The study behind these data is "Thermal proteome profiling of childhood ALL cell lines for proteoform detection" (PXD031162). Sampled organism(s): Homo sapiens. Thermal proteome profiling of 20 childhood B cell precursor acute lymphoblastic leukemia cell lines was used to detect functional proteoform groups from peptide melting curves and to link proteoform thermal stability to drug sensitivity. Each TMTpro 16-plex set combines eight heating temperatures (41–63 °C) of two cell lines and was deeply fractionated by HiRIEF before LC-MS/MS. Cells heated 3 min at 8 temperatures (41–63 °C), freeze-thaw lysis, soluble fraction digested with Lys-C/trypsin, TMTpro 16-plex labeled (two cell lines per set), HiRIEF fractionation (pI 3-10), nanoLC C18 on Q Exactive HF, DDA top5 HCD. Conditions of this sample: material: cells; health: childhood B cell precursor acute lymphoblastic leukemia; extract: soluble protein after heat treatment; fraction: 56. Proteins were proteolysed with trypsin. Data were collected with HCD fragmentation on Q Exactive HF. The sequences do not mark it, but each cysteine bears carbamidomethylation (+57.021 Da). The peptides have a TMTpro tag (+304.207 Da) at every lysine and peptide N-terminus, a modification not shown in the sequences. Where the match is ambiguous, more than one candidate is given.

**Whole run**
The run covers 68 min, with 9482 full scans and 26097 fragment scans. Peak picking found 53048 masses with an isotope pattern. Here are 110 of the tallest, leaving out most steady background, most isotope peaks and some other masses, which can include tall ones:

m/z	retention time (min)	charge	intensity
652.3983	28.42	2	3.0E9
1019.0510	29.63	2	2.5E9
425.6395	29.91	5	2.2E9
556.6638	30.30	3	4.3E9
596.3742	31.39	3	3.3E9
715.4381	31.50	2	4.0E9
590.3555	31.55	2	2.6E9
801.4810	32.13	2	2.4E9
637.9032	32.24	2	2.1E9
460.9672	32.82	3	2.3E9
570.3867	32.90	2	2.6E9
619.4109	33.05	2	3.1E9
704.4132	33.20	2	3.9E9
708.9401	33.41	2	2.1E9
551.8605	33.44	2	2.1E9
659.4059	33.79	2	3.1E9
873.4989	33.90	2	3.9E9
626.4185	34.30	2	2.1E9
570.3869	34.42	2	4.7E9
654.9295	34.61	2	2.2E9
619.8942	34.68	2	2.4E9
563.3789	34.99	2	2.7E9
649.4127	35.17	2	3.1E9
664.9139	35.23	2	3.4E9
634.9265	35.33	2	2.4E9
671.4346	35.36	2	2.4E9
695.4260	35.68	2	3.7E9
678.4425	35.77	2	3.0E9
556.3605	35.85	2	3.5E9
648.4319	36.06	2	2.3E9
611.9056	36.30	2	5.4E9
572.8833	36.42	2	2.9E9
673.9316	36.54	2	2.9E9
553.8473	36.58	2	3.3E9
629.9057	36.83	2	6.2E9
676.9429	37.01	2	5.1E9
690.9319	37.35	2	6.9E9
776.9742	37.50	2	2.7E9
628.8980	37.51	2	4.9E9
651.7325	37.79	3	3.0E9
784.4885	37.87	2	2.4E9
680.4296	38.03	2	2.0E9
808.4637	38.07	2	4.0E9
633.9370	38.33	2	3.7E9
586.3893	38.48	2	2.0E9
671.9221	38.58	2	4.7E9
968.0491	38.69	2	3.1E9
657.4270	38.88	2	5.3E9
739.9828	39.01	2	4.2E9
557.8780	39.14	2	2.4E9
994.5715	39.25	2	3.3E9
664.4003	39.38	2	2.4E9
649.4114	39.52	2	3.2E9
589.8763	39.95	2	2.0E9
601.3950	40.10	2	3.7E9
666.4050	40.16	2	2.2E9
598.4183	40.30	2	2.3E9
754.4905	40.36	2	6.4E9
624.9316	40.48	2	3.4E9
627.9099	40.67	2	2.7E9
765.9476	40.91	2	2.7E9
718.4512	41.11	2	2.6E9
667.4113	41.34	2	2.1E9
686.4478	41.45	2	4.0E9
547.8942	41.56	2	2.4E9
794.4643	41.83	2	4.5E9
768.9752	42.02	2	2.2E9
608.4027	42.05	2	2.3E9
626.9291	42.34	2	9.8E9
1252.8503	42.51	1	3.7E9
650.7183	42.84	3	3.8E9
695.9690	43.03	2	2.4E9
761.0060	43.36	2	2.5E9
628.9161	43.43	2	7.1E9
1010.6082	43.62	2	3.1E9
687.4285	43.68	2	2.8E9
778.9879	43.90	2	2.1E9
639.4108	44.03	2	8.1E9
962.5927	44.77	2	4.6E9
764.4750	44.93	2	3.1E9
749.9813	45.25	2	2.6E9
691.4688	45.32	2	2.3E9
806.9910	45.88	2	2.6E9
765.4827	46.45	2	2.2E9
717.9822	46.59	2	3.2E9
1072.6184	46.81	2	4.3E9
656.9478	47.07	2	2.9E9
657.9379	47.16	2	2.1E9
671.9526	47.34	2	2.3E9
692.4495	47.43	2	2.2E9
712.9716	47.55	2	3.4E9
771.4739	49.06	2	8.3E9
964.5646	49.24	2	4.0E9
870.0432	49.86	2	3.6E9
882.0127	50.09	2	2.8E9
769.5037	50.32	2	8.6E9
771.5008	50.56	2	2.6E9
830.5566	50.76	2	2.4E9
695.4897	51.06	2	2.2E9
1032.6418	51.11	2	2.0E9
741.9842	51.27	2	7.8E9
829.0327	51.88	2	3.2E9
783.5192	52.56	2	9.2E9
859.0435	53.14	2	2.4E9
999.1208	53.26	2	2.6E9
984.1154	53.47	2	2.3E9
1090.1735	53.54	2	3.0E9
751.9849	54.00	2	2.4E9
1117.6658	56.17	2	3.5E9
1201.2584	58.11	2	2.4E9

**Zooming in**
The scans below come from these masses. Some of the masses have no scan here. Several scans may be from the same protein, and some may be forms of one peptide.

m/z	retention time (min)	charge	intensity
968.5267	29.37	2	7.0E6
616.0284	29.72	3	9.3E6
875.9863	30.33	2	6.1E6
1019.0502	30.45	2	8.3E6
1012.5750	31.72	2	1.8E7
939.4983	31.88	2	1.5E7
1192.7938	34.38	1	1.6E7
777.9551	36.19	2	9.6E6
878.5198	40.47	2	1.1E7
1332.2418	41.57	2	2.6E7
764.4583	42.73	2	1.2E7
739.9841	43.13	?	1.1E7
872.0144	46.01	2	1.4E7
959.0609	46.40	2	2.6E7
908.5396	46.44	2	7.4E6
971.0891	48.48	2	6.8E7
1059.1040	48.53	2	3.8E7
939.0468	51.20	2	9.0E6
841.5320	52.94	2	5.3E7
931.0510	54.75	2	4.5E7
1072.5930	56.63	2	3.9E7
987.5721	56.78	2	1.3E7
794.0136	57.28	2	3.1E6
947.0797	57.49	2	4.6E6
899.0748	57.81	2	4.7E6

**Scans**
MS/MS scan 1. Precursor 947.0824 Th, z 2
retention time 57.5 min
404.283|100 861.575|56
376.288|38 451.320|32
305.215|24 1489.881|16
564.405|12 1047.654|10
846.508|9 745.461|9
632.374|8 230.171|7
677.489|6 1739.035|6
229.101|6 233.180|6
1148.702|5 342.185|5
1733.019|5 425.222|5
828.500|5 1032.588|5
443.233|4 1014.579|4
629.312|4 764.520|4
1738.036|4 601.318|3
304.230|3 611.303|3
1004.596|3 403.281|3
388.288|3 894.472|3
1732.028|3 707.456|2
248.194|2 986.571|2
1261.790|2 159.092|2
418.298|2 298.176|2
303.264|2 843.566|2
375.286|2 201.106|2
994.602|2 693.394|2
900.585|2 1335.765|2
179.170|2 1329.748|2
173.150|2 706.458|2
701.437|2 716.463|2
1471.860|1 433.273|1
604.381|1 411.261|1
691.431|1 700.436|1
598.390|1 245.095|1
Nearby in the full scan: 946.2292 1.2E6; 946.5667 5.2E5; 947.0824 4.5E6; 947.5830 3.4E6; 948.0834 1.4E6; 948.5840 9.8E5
Matches:
1. VPMLTWPSLLK - high, 99%
Source protein: a variant or close relative of Ubiquitin carboxyl-terminal hydrolase 19 (USP19, O94966)
Annotation:
159.092,W immonium
201.106,internal PM-CO
229.101,internal PM
298.176,internal PSL
305.215,whole tag
342.185,internal PML
376.288,a1
404.283,b1
411.261,internal PSLL
443.233,internal PMLT
451.320,y1
564.405,y2
604.381,a3
629.312,internal PMLTW
632.374,b3
677.489,y3
745.461,b4
764.520,y4
828.500,b5-H2O
843.566,y5-H2O
846.508,b5
861.575,y5
1004.596,a6
1014.579,b6-H2O
1032.588,b6
1047.654,y6
1148.702,y7
1261.790,y8
1329.748,b9
1471.860,y10-H2O
1489.881,y10

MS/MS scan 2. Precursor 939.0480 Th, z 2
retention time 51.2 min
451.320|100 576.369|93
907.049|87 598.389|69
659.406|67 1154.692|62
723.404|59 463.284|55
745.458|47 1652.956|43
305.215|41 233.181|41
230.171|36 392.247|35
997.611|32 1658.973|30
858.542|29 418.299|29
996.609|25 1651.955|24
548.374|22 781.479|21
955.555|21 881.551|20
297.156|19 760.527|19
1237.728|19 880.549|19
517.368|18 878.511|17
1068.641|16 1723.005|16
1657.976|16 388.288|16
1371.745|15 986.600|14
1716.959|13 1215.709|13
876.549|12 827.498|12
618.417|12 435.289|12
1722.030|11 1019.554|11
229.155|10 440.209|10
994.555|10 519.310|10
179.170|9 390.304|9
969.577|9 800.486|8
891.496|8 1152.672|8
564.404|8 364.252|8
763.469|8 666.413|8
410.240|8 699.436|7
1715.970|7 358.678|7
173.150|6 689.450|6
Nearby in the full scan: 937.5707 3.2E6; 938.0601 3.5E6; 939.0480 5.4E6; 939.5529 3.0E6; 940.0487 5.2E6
Matches:
1. SALM(ox)PAQLFFK - high, 99%
Source protein: Phosphatidylinositol 3-kinase catalytic subunit type 3 (PIK3C3, Q8NEB9)
Annotation:
297.156,internal PAQ
305.215,whole tag
364.252,a1
392.247,b1
410.240,internal PAQL
435.289,a2
451.320,y1
463.284,b2
548.374,a3
576.369,b3
598.389,y2
659.406,b4-CH4SO
723.404,b4
745.458,y3
827.498,b6-CH4SO
858.542,y4
891.496,b6
907.049,precursor-CH4SO^2
955.555,b7-CH4SO
969.577,y5-NH3
986.600,y5
1019.554,b7
1068.641,b8-CH4SO
1154.692,y7
1215.709,b9-CH4SO
1237.728,y8-CH4SO

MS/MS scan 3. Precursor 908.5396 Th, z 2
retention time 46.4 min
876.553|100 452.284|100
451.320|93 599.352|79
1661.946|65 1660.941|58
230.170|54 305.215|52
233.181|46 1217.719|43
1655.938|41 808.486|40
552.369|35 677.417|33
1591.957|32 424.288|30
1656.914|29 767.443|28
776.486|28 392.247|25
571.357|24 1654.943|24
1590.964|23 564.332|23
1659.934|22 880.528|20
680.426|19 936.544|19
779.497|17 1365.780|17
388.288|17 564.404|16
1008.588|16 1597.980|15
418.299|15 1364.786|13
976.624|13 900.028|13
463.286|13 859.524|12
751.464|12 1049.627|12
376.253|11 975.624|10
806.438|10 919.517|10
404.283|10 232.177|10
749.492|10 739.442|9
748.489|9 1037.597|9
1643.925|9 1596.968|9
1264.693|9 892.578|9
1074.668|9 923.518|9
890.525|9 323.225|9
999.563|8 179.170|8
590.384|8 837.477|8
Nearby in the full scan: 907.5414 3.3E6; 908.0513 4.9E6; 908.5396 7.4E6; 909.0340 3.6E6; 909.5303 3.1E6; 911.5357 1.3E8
Matches:
1. FFPALQGAQTK - high, 99%
Source protein: Tryptophan--tRNA ligase, cytoplasmic (WARS1, P23381)
Annotation:
305.215,whole tag
424.288,a1
451.320,y1
452.284,b1
552.369,y2
571.357,a2
599.352,b2
680.426,y3
739.442,a4
751.464,y4
767.443,b4
808.486,y5
880.528,b5
900.028,precursor-NH3^2
919.517,y6-NH3
936.544,y6
1008.588,b6
1049.627,y7
1217.719,y9
1264.693,b9
1364.786,y10
1365.780,y10 iso1

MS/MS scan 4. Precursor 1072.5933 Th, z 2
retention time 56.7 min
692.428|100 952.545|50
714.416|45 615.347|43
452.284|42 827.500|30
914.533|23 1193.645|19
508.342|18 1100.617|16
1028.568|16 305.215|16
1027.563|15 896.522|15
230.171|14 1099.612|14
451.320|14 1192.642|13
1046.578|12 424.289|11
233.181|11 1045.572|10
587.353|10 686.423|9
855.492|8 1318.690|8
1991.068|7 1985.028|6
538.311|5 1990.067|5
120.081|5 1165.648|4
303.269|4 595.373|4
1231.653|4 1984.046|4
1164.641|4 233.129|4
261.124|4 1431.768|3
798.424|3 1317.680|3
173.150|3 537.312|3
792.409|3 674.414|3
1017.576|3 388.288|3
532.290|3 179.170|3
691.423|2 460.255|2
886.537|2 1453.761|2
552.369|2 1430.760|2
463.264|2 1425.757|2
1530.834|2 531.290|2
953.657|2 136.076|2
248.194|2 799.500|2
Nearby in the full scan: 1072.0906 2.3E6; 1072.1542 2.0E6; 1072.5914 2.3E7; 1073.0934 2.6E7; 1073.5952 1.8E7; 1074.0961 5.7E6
Matches:
1. FYVLSMFPYPSGK - high, 99%
Source protein: Leucine--tRNA ligase, mitochondrial (LARS2, Q15031)
Annotation:
120.081,F immonium
136.076,Y immonium
233.129,internal PY-CO
261.124,internal PY
305.215,whole tag
424.289,a1
451.320,y1
452.284,b1
508.342,y2
587.353,a2
595.373,y3
615.347,b2
674.414,y4-H2O
686.423,a3
692.428,y4
714.416,b3
799.500,a4
827.500,b4
855.492,y5
886.537,a5
896.522,b5-H2O
914.533,b5
952.545,y6
1017.576,a6
1027.563,b6-H2O
1028.568,b6-H2O iso1
1045.572,b6
1046.578,b6 iso1
1099.612,y7
1100.617,y7 iso1
1164.641,a7
1165.648,a7 iso1
1192.642,b7
1193.645,b7 iso1
1317.680,y9
1430.760,y10
1431.768,y10 iso1

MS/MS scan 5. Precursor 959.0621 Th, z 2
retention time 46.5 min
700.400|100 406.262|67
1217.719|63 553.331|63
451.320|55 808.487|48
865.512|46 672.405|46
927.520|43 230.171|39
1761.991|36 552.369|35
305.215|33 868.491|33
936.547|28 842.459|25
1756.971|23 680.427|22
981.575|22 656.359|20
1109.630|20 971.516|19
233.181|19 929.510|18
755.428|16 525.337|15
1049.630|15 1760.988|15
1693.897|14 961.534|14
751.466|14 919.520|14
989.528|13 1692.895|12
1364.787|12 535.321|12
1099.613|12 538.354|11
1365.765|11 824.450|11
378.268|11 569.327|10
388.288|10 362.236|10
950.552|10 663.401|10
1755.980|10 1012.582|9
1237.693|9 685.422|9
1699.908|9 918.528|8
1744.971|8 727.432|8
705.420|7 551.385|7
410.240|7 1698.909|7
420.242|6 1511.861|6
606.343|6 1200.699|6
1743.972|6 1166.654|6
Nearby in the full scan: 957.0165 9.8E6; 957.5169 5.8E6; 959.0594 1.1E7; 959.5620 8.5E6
Relative to scan 3, the neutral mass is about 101.05 Da heavier. Shared peaks include scan 3's y2, y3, y4, y5, y6, y7, y9 and y10. Shifted by that mass: scan 3's b1 to 553.331 (b2 here), b2 to 700.400 (b3 here), b4 to 868.491 (b5 here), b5 to 981.575 (b6 here), b6 to 1109.630 (b7 here).
Matches:
1. TFFPALQGAQTK - high, 99%
Source protein: Tryptophan--tRNA ligase, cytoplasmic (WARS1, P23381)
Annotation:
305.215,whole tag
378.268,a1
406.262,b1
410.240,internal PALQ
451.320,y1
525.337,a2
535.321,b2-H2O
552.369,y2
553.331,b2
663.401,y3-NH3
672.405,a3
680.427,y3
700.400,b3
751.466,y4
808.487,y5
868.491,b5
918.528,y6-H2O
919.520,y6-NH3
936.547,y6
950.552,precursor-NH3^2
981.575,b6
1049.630,y7
1109.630,b7
1166.654,b8
1200.699,y9-NH3
1217.719,y9
1237.693,b9
1364.787,y10
1511.861,y11

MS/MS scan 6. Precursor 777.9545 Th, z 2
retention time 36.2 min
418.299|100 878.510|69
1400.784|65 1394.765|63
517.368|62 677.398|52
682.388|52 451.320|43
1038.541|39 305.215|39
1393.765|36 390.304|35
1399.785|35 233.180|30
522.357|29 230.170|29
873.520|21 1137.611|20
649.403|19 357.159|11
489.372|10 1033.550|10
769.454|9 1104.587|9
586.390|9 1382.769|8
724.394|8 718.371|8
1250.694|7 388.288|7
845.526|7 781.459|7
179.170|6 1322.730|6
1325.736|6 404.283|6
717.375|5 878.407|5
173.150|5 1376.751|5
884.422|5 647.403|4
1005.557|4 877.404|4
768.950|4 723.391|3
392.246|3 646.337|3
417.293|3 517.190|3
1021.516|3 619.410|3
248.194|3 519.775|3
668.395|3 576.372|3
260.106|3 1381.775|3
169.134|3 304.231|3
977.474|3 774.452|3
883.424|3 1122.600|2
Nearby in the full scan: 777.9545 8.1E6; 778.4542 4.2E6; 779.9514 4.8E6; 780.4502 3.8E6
Matches:
1. LVCPVCAK - high, 99%
Source protein: Ubiquitin carboxyl-terminal hydrolase 19 (USP19, O94966)
Annotation:
260.106,internal VC
305.215,whole tag
357.159,internal VCP
390.304,a1
418.299,b1
451.320,y1
489.372,a2
517.190,internal CPVC
517.368,b2
519.775,y6^2
522.357,y2
649.403,a3
677.398,b3
682.388,y3
768.950,precursor-H2O^2
774.452,b4
781.459,y4
845.526,a5
873.520,b5
878.510,y5
1005.557,a6
1021.516,y6-NH3
1033.550,b6
1038.541,y6
1104.587,b7
1137.611,y7

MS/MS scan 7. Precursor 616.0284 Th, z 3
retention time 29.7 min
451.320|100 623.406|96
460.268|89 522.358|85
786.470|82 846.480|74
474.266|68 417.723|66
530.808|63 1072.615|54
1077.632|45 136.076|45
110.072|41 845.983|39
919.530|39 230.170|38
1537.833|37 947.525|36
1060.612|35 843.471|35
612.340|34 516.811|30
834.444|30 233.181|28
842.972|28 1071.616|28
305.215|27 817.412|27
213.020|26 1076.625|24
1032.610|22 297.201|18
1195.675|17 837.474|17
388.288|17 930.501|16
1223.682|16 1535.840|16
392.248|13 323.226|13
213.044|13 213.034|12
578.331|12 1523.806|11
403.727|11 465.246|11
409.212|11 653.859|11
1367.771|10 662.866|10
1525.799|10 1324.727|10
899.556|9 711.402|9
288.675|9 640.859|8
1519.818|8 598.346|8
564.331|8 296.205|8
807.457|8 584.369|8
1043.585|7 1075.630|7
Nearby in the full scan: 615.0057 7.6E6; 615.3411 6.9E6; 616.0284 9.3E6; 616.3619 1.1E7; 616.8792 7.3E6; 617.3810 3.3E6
Matches:
1. RDGSNIIYTAK - high, 99%
Source protein: DnaJ homolog subfamily B member 4 (DNAJB4, Q9UDY4)
Annotation:
136.076,Y immonium
288.675,b2^2
305.215,whole tag
409.212,b5-NH3^2
417.723,b5^2
451.320,y1
474.266,b6^2
522.358,y2
530.808,b7^2
612.340,b8^2
623.406,y3
653.859,b9-H2O^2
662.866,b9^2
786.470,y4
817.412,b5-NH3
834.444,b5
899.556,y5
919.530,a6
930.501,b6-NH3
947.525,b6
1032.610,a7
1043.585,b7-NH3
1060.612,b7
1195.675,a8
1223.682,b8
1324.727,b9

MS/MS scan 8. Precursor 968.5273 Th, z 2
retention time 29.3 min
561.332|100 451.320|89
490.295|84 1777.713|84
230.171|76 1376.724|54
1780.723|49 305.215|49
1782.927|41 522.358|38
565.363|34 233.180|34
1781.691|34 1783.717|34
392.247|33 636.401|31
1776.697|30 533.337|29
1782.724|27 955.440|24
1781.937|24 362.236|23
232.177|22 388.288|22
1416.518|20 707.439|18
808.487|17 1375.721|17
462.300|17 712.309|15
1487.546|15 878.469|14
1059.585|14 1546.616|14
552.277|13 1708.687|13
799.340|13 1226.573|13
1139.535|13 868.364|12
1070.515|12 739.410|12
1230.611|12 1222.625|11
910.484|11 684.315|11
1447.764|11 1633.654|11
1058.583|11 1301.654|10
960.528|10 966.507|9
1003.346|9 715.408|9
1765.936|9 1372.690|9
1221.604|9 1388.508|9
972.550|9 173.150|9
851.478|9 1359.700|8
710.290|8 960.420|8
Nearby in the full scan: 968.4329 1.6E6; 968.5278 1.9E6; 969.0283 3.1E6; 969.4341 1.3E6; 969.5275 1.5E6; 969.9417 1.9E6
Matches:
1. GQAPGYSYTAANK - high, 99%
Source protein: Cytochrome c (CYCS, P99999)
Annotation:
305.215,whole tag
362.236,b1
451.320,y1
462.300,a2
490.295,b2
533.337,a3
561.332,b3
565.363,y2
636.401,y3
707.439,y4
715.408,b5
808.487,y5
878.469,b6
1058.583,y7
1059.585,y7 iso1
1375.721,y10

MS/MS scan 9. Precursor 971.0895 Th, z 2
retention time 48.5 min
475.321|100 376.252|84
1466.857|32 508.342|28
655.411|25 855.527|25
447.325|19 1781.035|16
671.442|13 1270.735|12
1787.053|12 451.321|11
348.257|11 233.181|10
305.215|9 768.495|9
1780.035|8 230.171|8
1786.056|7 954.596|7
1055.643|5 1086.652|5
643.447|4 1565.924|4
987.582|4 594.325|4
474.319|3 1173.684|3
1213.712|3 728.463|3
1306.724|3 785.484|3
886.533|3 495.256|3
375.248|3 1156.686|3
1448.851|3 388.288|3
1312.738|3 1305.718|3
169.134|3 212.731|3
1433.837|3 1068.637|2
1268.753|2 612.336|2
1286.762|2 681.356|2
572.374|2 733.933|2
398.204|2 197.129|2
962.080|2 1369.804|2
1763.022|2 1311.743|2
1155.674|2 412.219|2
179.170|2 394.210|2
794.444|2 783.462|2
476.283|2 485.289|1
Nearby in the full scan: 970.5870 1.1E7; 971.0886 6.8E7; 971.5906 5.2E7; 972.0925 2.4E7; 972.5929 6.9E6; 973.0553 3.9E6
Matches:
1. AVPVGGTTVSLFGK - high, 99%
Source protein: Phosphatidylinositol 3-kinase catalytic subunit type 3 (PIK3C3, Q8NEB9)
Annotation:
169.134,internal VP-CO
197.129,internal VP
305.215,whole tag
348.257,a1
376.252,b1
412.219,internal PVGGT
447.325,a2
451.321,y1
475.321,b2
508.342,y2
572.374,b3
643.447,a4
655.411,y3
671.442,b4
728.463,b5
733.933,y12^2
768.495,y4
783.462,y13^2
785.484,b6
855.527,y5
886.533,b7
954.596,y6
962.080,precursor-H2O^2
987.582,b8
1055.643,y7
1068.637,b9-H2O
1086.652,b9
1155.674,b10-H2O
1156.686,y8
1173.684,b10
1213.712,y9
1268.753,b11-H2O
1270.735,y10
1286.762,b11
1369.804,y11
1433.837,b12
1448.851,y12-H2O
1466.857,y12
1565.924,y13

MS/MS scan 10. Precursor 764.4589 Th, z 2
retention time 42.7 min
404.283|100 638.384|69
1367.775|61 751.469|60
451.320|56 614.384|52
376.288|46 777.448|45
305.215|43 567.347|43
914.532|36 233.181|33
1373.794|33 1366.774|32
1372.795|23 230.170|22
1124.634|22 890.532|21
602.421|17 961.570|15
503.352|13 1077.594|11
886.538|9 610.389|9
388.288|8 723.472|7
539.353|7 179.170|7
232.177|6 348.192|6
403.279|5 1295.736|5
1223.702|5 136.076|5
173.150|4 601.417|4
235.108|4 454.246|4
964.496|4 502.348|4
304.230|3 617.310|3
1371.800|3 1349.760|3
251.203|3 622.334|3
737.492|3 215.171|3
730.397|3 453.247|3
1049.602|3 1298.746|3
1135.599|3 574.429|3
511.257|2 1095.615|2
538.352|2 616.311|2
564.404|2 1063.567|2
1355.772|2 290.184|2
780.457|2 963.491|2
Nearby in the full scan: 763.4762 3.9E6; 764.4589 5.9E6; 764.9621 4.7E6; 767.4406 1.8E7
Matches:
1. VYALYYK - high, 99%
Source protein: F-box/WD repeat-containing protein 2 (FBXW2, Q9UKT8)
Annotation:
136.076,Y immonium
235.108,internal YA
305.215,whole tag
348.192,internal YAL
376.288,a1
404.283,b1
451.320,y1
511.257,internal YALY
539.353,a2
567.347,b2
610.389,a3
614.384,y2
638.384,b3
723.472,a4
751.469,b4
777.448,y3
886.538,a5
890.532,y4
914.532,b5
961.570,y5
1049.602,a6
1077.594,b6
1124.634,y6

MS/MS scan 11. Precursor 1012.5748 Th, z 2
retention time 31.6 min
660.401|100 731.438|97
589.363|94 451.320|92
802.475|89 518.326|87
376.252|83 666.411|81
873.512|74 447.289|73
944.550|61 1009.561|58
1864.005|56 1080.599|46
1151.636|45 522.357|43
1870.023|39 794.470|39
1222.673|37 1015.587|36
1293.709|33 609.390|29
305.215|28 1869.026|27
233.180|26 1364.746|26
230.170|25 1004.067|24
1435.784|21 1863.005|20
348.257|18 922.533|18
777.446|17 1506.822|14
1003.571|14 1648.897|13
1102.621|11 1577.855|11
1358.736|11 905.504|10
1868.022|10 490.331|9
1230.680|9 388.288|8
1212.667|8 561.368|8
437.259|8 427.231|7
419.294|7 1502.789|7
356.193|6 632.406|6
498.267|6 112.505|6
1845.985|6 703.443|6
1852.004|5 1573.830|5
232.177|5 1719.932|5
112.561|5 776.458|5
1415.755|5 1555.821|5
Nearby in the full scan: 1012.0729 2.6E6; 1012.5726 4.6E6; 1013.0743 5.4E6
Matches:
1. AAAAAAAAAASQQGSAK - high, 99%
Source protein: F-box-like/WD repeat-containing protein TBL1XR1 (TBL1XR1, Q9BZK7)
Annotation:
305.215,whole tag
348.257,a1
376.252,b1
419.294,a2
447.289,b2
451.320,y1
490.331,a3
518.326,b3
522.357,y2
561.368,a4
589.363,b4
609.390,y3
632.406,a5
660.401,b5
666.411,y4
703.443,a6
731.438,b6
776.458,y5-H2O
777.446,y5-NH3
794.470,y5
802.475,b7
873.512,b8
905.504,y6-NH3
922.533,y6
944.550,b9
1003.571,precursor-H2O^2
1004.067,precursor-NH3^2
1009.561,y7
1015.587,b10
1080.599,y8
1102.621,b11
1151.636,y9
1212.667,b12-H2O
1222.673,y10
1230.680,b12
1293.709,y11
1358.736,b13
1364.746,y12
1415.755,b14
1435.784,y13
1502.789,b15
1506.822,y14
1555.821,b16-H2O
1573.830,b16
1577.855,y15
1648.897,y16

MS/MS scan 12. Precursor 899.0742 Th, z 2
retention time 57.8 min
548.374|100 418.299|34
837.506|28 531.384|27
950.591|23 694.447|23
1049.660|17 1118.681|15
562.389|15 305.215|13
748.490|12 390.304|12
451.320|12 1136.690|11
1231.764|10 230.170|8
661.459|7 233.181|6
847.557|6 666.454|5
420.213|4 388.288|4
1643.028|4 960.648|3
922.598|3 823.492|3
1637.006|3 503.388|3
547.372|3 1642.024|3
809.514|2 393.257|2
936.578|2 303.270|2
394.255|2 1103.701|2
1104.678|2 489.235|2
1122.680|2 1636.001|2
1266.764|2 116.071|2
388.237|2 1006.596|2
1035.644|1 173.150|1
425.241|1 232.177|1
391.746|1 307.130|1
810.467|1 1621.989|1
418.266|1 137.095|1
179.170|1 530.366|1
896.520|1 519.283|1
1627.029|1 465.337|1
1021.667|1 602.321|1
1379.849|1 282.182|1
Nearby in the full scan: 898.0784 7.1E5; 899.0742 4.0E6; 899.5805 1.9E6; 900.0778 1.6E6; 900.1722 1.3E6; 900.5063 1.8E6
Matches:
1. LLYE(me)LVSIPK - fairly high, 90%
Source protein: Proteasome activator complex subunit 4 (PSME4, Q14997)
Annotation:
305.215,whole tag
307.130,internal YE(me)
390.304,a1
418.299,b1
420.213,internal LYE(me)
451.320,y1
503.388,a2
519.283,internal YE(me)LV
530.366,y2-H2O
531.384,b2
548.374,y2
661.459,y3
666.454,a3
694.447,b3
748.490,y4
809.514,a4
837.506,b4
847.557,y5
922.598,a5
950.591,b5
960.648,y6
1021.667,a6
1049.660,b6
1103.701,y7
1118.681,b7-H2O
1136.690,b7
1231.764,b8-H2O
1266.764,y8
1379.849,y9

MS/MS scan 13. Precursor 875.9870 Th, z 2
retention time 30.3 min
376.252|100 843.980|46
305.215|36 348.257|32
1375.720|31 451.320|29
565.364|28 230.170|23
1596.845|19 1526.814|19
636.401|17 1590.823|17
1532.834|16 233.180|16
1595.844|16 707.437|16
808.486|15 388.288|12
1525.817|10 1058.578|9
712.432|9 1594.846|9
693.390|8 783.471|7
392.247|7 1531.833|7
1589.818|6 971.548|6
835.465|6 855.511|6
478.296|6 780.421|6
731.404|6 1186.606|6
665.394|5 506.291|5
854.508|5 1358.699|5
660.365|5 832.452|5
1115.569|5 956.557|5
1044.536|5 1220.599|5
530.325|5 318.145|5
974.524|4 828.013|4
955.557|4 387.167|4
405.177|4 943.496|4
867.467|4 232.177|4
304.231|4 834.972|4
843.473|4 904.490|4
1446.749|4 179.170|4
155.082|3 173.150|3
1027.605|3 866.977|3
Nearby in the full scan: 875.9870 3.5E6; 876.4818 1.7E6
Against scan 8, the neutral mass is about 185.08 Da lighter. Recurring here: scan 8's y1, y2, y3, y4, y5, y7 and y10. Shifted by that mass: that scan's b3 to 376.252 (b1 here), b5 to 530.325 (b3 here), b6 to 693.390 (b4 here).
Matches:
1. APGYSYTAANK - high, 99%
Source protein: Cytochrome c (CYCS, P99999)
Annotation:
155.082,internal PG
305.215,whole tag
318.145,internal PGY
348.257,a1
376.252,b1
405.177,internal PGYS
451.320,y1
530.325,b3
565.364,y2
636.401,y3
665.394,a4
693.390,b4
707.437,y4
780.421,b5
808.486,y5
866.977,precursor-H2O^2
867.467,precursor-NH3^2
971.548,y6
1044.536,b7
1058.578,y7
1115.569,b8
1186.606,b9
1358.699,y10-NH3
1375.720,y10

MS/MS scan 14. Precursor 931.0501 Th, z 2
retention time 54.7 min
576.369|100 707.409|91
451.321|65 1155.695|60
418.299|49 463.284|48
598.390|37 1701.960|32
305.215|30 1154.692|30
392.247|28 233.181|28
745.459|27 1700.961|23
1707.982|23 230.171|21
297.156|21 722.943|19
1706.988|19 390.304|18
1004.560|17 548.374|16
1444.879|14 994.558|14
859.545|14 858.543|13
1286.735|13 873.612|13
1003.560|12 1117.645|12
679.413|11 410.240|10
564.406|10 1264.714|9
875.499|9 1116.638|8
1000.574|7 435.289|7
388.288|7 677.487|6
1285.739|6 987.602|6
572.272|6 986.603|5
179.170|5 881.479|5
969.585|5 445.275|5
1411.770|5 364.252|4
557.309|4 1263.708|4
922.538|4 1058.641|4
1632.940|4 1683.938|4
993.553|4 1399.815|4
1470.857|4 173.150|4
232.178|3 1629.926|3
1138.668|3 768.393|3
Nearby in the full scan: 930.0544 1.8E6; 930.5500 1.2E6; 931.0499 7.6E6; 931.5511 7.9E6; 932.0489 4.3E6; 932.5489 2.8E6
Against scan 2, the neutral mass is about 16.00 Da lighter. The peaks in common include that scan's b2, b3, y1, y2, y3, y4, y5 and y7. Moved by the same mass: that scan's b4 to 707.409, b6 to 875.499, b7 to 1003.560.
Matches:
1. SALMPAQLFFK - high, 99%
Source protein: Phosphatidylinositol 3-kinase catalytic subunit type 3 (PIK3C3, Q8NEB9)
Annotation:
297.156,internal PAQ
305.215,whole tag
364.252,a1
392.247,b1
410.240,internal PAQL
435.289,a2
445.275,b2-H2O
451.321,y1
463.284,b2
548.374,a3
557.309,internal PAQLF
576.369,b3
598.390,y2
679.413,a4
707.409,b4
745.459,y3
858.543,y4
859.545,y4 iso1
875.499,b6
922.538,precursor-NH3^2
986.603,y5
987.602,y5 iso1
1003.560,b7
1116.638,b8
1154.692,y7
1263.708,b9
1285.739,y8

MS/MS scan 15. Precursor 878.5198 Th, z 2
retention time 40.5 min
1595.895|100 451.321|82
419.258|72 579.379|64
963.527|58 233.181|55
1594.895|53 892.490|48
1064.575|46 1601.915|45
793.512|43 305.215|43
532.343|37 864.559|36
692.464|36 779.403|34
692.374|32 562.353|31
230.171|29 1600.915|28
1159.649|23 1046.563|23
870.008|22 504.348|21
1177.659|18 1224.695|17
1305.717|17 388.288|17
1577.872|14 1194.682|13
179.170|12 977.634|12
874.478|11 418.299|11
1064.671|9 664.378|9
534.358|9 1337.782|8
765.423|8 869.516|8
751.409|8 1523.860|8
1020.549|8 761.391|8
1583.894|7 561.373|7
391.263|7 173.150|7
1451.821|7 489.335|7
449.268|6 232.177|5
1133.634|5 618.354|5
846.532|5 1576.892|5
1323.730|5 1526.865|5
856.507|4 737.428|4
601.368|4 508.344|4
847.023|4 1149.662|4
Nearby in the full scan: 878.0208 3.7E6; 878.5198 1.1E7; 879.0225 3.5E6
Matches:
1. NICSLATIQK - high, 99%
Source protein: WD repeat domain phosphoinositide-interacting protein 2 (WIPI2, Q9Y4P8)
Annotation:
305.215,whole tag
391.263,a1
419.258,b1
451.321,y1
504.348,a2
532.343,b2
561.373,y2-H2O
562.353,y2-NH3
579.379,y2
664.378,a3
692.374,b3
692.464,y3
751.409,a4
761.391,b4-H2O
779.403,b4
793.512,y4
846.532,y5-H2O
869.516,precursor-H2O^2
870.008,precursor-NH3^2
874.478,b5-H2O
892.490,b5
963.527,b6
977.634,y6
1046.563,b7-H2O
1064.575,b7
1064.671,y7
1149.662,a8
1159.649,b8-H2O
1177.659,b8
1224.695,y8
1305.717,b9
1337.782,y9

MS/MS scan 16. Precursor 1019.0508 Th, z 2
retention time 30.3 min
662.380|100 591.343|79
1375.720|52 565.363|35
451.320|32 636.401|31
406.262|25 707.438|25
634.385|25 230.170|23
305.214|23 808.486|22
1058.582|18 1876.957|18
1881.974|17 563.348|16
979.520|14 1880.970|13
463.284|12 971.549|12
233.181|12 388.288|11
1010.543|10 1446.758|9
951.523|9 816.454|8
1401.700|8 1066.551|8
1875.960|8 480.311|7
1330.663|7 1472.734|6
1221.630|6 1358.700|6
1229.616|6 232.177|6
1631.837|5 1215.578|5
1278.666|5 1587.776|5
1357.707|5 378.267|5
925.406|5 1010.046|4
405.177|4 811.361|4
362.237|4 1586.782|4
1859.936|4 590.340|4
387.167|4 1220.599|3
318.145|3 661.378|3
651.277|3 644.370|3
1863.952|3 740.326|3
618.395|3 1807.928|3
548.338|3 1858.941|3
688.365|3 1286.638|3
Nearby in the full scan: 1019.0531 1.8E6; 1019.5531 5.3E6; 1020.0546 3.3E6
Compared with scan 8, this peptide measures about 101.05 Da heavier. Shared peaks include scan 8's y1, y2, y3, y4, y5, y7 and y10. Moved by the same mass: that scan's b1 to 463.284 (b2 here), b2 to 591.343 (b3 here), b3 to 662.380 (b4 here), b5 to 816.454 (b6 here), b6 to 979.520 (b7 here).
Matches:
1. TGQAPGYSYTAANK - high, 99%
Source protein: Cytochrome c (CYCS, P99999)
Annotation:
305.214,whole tag
318.145,internal PGY
378.267,a1
405.177,internal PGYS
406.262,b1
451.320,y1
463.284,b2
548.338,y2-NH3
563.348,a3
565.363,y2
591.343,b3
618.395,y3-H2O
634.385,a4
636.401,y3
644.370,b4-H2O
662.380,b4
688.365,y10^2
707.438,y4
808.486,y5
816.454,b6
951.523,a7
971.549,y6
979.520,b7
1010.046,precursor-H2O^2
1010.543,precursor-NH3^2
1058.582,y7
1066.551,b8
1229.616,b9
1278.666,y9
1330.663,b10
1357.707,y10-H2O
1358.700,y10-NH3
1375.720,y10
1401.700,b11
1446.758,y11
1472.734,b12
1586.782,b13
1587.776,b13 iso1
1631.837,y13

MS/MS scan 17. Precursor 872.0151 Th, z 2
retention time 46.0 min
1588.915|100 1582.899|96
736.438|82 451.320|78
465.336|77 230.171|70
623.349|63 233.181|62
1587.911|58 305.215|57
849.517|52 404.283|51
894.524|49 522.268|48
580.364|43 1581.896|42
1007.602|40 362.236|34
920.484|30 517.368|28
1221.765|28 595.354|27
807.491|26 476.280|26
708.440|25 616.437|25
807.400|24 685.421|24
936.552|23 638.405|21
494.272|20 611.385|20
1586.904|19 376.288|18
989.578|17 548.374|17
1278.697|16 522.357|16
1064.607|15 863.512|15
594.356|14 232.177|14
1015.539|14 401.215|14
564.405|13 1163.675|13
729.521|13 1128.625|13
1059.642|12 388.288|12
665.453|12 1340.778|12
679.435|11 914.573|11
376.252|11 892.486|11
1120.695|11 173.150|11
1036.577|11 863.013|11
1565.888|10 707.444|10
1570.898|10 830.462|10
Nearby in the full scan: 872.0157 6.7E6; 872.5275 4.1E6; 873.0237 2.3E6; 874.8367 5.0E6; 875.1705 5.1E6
Matches: no confident match

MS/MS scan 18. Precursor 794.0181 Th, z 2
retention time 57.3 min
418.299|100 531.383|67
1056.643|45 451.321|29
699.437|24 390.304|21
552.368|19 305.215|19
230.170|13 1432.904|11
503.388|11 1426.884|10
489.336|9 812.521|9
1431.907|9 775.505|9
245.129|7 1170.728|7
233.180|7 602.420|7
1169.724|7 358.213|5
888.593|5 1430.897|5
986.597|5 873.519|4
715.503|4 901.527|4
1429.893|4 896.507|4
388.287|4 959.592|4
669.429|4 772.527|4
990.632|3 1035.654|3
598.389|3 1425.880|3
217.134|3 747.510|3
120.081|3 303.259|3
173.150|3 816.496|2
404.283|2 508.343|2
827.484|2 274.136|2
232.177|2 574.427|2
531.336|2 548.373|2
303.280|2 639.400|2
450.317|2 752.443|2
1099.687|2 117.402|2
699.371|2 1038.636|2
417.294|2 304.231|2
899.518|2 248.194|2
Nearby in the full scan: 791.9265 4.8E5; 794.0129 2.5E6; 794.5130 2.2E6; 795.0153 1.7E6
Matches:
1. LIPFIFTK - fairly high, 90%
Source protein: Tryptophan--tRNA ligase, cytoplasmic (WARS1, P23381)
Annotation:
120.081,F immonium
217.134,internal PF-CO
245.129,internal PF
305.215,whole tag
358.213,internal IPF
390.304,a1
418.299,b1
451.321,y1
503.388,a2
531.383,b2
552.368,y2
699.437,y3
747.510,a4
775.505,b4
812.521,y4
888.593,b5
959.592,y5
1035.654,b6
1038.636,y6-H2O
1056.643,y6
1169.724,y7
1170.728,y7 iso1

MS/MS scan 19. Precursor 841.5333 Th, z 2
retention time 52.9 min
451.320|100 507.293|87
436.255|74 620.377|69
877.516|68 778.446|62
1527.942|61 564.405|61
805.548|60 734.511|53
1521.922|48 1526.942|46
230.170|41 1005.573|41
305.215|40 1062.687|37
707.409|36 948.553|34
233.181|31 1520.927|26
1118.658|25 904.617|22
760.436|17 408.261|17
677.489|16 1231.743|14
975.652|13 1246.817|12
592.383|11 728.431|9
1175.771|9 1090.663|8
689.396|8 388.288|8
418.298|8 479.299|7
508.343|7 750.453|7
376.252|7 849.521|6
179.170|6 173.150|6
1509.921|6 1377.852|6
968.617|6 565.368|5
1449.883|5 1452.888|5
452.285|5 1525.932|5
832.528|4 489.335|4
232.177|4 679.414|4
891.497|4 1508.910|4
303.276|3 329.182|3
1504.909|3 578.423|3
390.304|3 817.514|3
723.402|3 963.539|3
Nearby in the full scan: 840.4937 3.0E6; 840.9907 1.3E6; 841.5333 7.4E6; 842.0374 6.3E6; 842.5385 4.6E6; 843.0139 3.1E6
Matches:
1. MAISAVAGILK - high, 99%
Source protein: Proteasome activator complex subunit 4 (PSME4, Q14997)
Annotation:
305.215,whole tag
329.182,internal SAVA
408.261,a1
436.255,b1
451.320,y1
479.299,a2
507.293,b2
564.405,y2
592.383,a3
620.377,b3
677.489,y3
679.414,a4
689.396,b4-H2O
707.409,b4
734.511,y4
750.453,a5
760.436,b5-H2O
778.446,b5
805.548,y5
832.528,precursor-H2O^2
849.521,a6
877.516,b6
904.617,y6
948.553,b7
975.652,y7
1005.573,b8
1062.687,y8
1090.663,a9
1118.658,b9
1175.771,y9
1231.743,b10
1246.817,y10

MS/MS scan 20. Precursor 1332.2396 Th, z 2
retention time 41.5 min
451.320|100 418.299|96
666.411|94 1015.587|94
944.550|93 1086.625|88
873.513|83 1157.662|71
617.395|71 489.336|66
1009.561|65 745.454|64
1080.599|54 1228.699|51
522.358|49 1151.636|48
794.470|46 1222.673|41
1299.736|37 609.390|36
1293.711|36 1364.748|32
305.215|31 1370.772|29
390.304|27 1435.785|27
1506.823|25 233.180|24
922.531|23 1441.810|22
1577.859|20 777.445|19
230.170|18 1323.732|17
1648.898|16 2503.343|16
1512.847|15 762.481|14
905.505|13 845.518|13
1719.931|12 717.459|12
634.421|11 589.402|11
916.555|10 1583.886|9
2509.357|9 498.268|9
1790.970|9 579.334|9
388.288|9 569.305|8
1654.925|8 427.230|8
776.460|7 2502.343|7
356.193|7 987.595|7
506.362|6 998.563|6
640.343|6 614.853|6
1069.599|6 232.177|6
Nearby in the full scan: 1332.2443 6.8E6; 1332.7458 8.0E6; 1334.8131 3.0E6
Compared with scan 11, this peptide measures about 639.33 Da heavier. Recurring here: that scan's y9, y10, y11, y12, y13, y14, y15 and y16. Shifted by that mass: scan 11's b1 to 1015.587 (b7 here), b2 to 1086.625 (b8 here), b3 to 1157.662 (b9 here), b4 to 1228.699 (b10 here), b5 to 1299.736 (b11 here).
Matches:
1. LAQQQAAAAAAAAAAASQQGSAK - high, 99%
Source protein: F-box-like/WD repeat-containing protein TBL1XR1 (TBL1XR1, Q9BZK7)
Annotation:
305.215,whole tag
390.304,a1
418.299,b1
451.320,y1
489.336,b2
522.358,y2
589.402,a3
609.390,y3
617.395,b3
666.411,y4
717.459,a4
745.454,b4
776.460,y5-H2O
777.445,y5-NH3
794.470,y5
845.518,a5
873.513,b5
905.505,y6-NH3
916.555,a6
922.531,y6
944.550,b6
987.595,a7
998.563,b7-NH3
1009.561,y7
1015.587,b7
1069.599,b8-NH3
1080.599,y8
1086.625,b8
1151.636,y9
1157.662,b9
1222.673,y10
1228.699,b10
1293.711,y11
1299.736,b11
1323.732,precursor-NH3^2
1364.748,y12
1370.772,b12
1435.785,y13
1441.810,b13
1506.823,y14
1512.847,b14
1577.859,y15
1583.886,b15
1648.898,y16
1654.925,b16
1719.931,y17
1790.970,y18

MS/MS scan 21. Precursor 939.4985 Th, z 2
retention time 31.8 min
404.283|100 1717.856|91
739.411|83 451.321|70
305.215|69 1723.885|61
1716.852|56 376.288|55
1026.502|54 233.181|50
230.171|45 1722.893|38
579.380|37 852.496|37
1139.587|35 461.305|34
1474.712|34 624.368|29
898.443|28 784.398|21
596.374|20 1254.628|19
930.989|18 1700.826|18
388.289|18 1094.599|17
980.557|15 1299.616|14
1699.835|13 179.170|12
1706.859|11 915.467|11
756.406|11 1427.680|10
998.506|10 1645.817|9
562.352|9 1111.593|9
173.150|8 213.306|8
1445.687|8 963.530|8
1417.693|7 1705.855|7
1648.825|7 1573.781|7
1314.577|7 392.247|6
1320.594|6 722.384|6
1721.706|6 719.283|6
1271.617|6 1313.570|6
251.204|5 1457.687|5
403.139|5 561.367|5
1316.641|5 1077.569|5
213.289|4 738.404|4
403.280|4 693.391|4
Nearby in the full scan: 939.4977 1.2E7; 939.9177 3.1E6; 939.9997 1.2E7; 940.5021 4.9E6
Matches:
1. VGYCNQLCQK - high, 99%
Source protein: Ubiquitin carboxyl-terminal hydrolase 19 (USP19, O94966)
Annotation:
305.215,whole tag
376.288,a1
403.139,internal CNQ
404.283,b1
451.321,y1
461.305,b2
561.367,y2-H2O
562.352,y2-NH3
579.380,y2
596.374,a3
624.368,b3
722.384,y3-NH3
739.411,y3
756.406,a4
784.398,b4
852.496,y4
898.443,b5
930.989,precursor-NH3^2
963.530,y5-NH3
980.557,y5
998.506,a6
1026.502,b6
1077.569,y6-NH3
1094.599,y6
1111.593,a7
1139.587,b7
1254.628,y7
1271.617,a8
1299.616,b8
1417.693,y8
1427.680,b9
1457.687,y9-NH3
1474.712,y9

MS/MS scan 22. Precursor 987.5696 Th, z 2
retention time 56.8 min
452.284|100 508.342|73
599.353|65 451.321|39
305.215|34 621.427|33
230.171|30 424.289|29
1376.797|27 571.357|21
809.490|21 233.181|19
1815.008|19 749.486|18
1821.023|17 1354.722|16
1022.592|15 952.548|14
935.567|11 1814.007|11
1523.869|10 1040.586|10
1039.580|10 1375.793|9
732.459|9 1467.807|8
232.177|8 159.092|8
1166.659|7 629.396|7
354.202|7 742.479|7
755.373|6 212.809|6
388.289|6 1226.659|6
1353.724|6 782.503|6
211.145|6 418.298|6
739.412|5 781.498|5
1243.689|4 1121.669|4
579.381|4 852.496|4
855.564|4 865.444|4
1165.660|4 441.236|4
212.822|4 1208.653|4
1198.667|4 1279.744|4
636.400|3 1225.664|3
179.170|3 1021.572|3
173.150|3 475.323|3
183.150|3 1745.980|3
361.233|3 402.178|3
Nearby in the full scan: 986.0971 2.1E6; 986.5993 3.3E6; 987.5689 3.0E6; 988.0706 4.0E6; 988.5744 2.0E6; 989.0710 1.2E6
Matches:
1. FFPLE(me)SWQIGK - fairly high, 90%
Source protein: D-dopachrome decarboxylase (DDT, P30046)
Annotation:
159.092,W immonium
183.150,internal PL-CO
211.145,internal PL
305.215,whole tag
354.202,internal PLE(me)
402.178,internal SWQ
424.289,a1
441.236,internal PLE(me)S
451.321,y1
452.284,b1
508.342,y2
571.357,a2
599.353,b2
621.427,y3
732.459,y4-NH3
749.486,y4
755.373,internal PLE(me)SWQ
781.498,a4
809.490,b4
935.567,y5
952.548,b5
1021.572,b6-H2O
1022.592,y6
1039.580,b6
1040.586,b6 iso1
1165.660,y7
1225.664,b7
1353.724,b8
1375.793,y9

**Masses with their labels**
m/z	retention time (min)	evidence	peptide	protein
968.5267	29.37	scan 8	GQAPGYSYTAANK	CYCS
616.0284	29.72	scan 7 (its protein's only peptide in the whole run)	RDGSNIIYTAK	DNAJB4 (rests on one peptide)
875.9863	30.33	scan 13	APGYSYTAANK	CYCS
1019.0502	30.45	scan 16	TGQAPGYSYTAANK	CYCS
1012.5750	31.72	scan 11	AAAAAAAAAASQQGSAK	TBL1XR1
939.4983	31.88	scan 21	VGYCNQLCQK	USP19
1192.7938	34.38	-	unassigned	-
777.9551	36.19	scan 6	LVCPVCAK	USP19
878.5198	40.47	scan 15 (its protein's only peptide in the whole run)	NICSLATIQK	WIPI2 (rests on one peptide)
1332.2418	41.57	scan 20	LAQQQAAAAAAAAAAASQQGSAK	TBL1XR1
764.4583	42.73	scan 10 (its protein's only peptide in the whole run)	VYALYYK	FBXW2 (rests on one peptide)
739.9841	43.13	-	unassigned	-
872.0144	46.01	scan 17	unassigned	-
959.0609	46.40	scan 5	TFFPALQGAQTK	WARS1
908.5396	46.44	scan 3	FFPALQGAQTK	WARS1
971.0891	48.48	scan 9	AVPVGGTTVSLFGK	PIK3C3
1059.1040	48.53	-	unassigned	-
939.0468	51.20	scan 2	SALM(ox)PAQLFFK	PIK3C3
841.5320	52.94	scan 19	MAISAVAGILK	PSME4
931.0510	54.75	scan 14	SALMPAQLFFK	PIK3C3
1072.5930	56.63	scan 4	FYVLSMFPYPSGK	LARS2
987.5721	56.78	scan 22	FFPLE(me)SWQIGK	DDT
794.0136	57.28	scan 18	LIPFIFTK	WARS1
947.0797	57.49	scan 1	VPMLTWPSLLK	a variant or close relative of USP19
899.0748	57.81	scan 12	LLYE(me)LVSIPK	PSME4

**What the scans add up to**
- Scans 1, 6 and 21: 3 peptides of Ubiquitin carboxyl-terminal hydrolase 19 (USP19, O94966) or of its close relatives.
- Scans 2, 9 and 14: 2 peptides of Phosphatidylinositol 3-kinase catalytic subunit type 3 (PIK3C3, Q8NEB9). These scans cover residues 119-132 and 614-624 of its 887 residues.
- Scans 3, 5 and 18: 3 peptides of Tryptophan--tRNA ligase, cytoplasmic (WARS1, P23381). These scans cover residues 174-181 and 338-349 of its 471 residues.
- Scans 8, 13 and 16: 3 peptides of Cytochrome c (CYCS, P99999). These scans cover residues 41-54 of its 105 residues.
- Scans 11 and 20: 2 peptides of F-box-like/WD repeat-containing protein TBL1XR1 (TBL1XR1, Q9BZK7). These scans cover residues 103-125 of its 514 residues.
- Scans 12 and 19: 2 peptides of Proteasome activator complex subunit 4 (PSME4, Q14997). These scans cover residues 101-110 and 1203-1213 of its 1843 residues.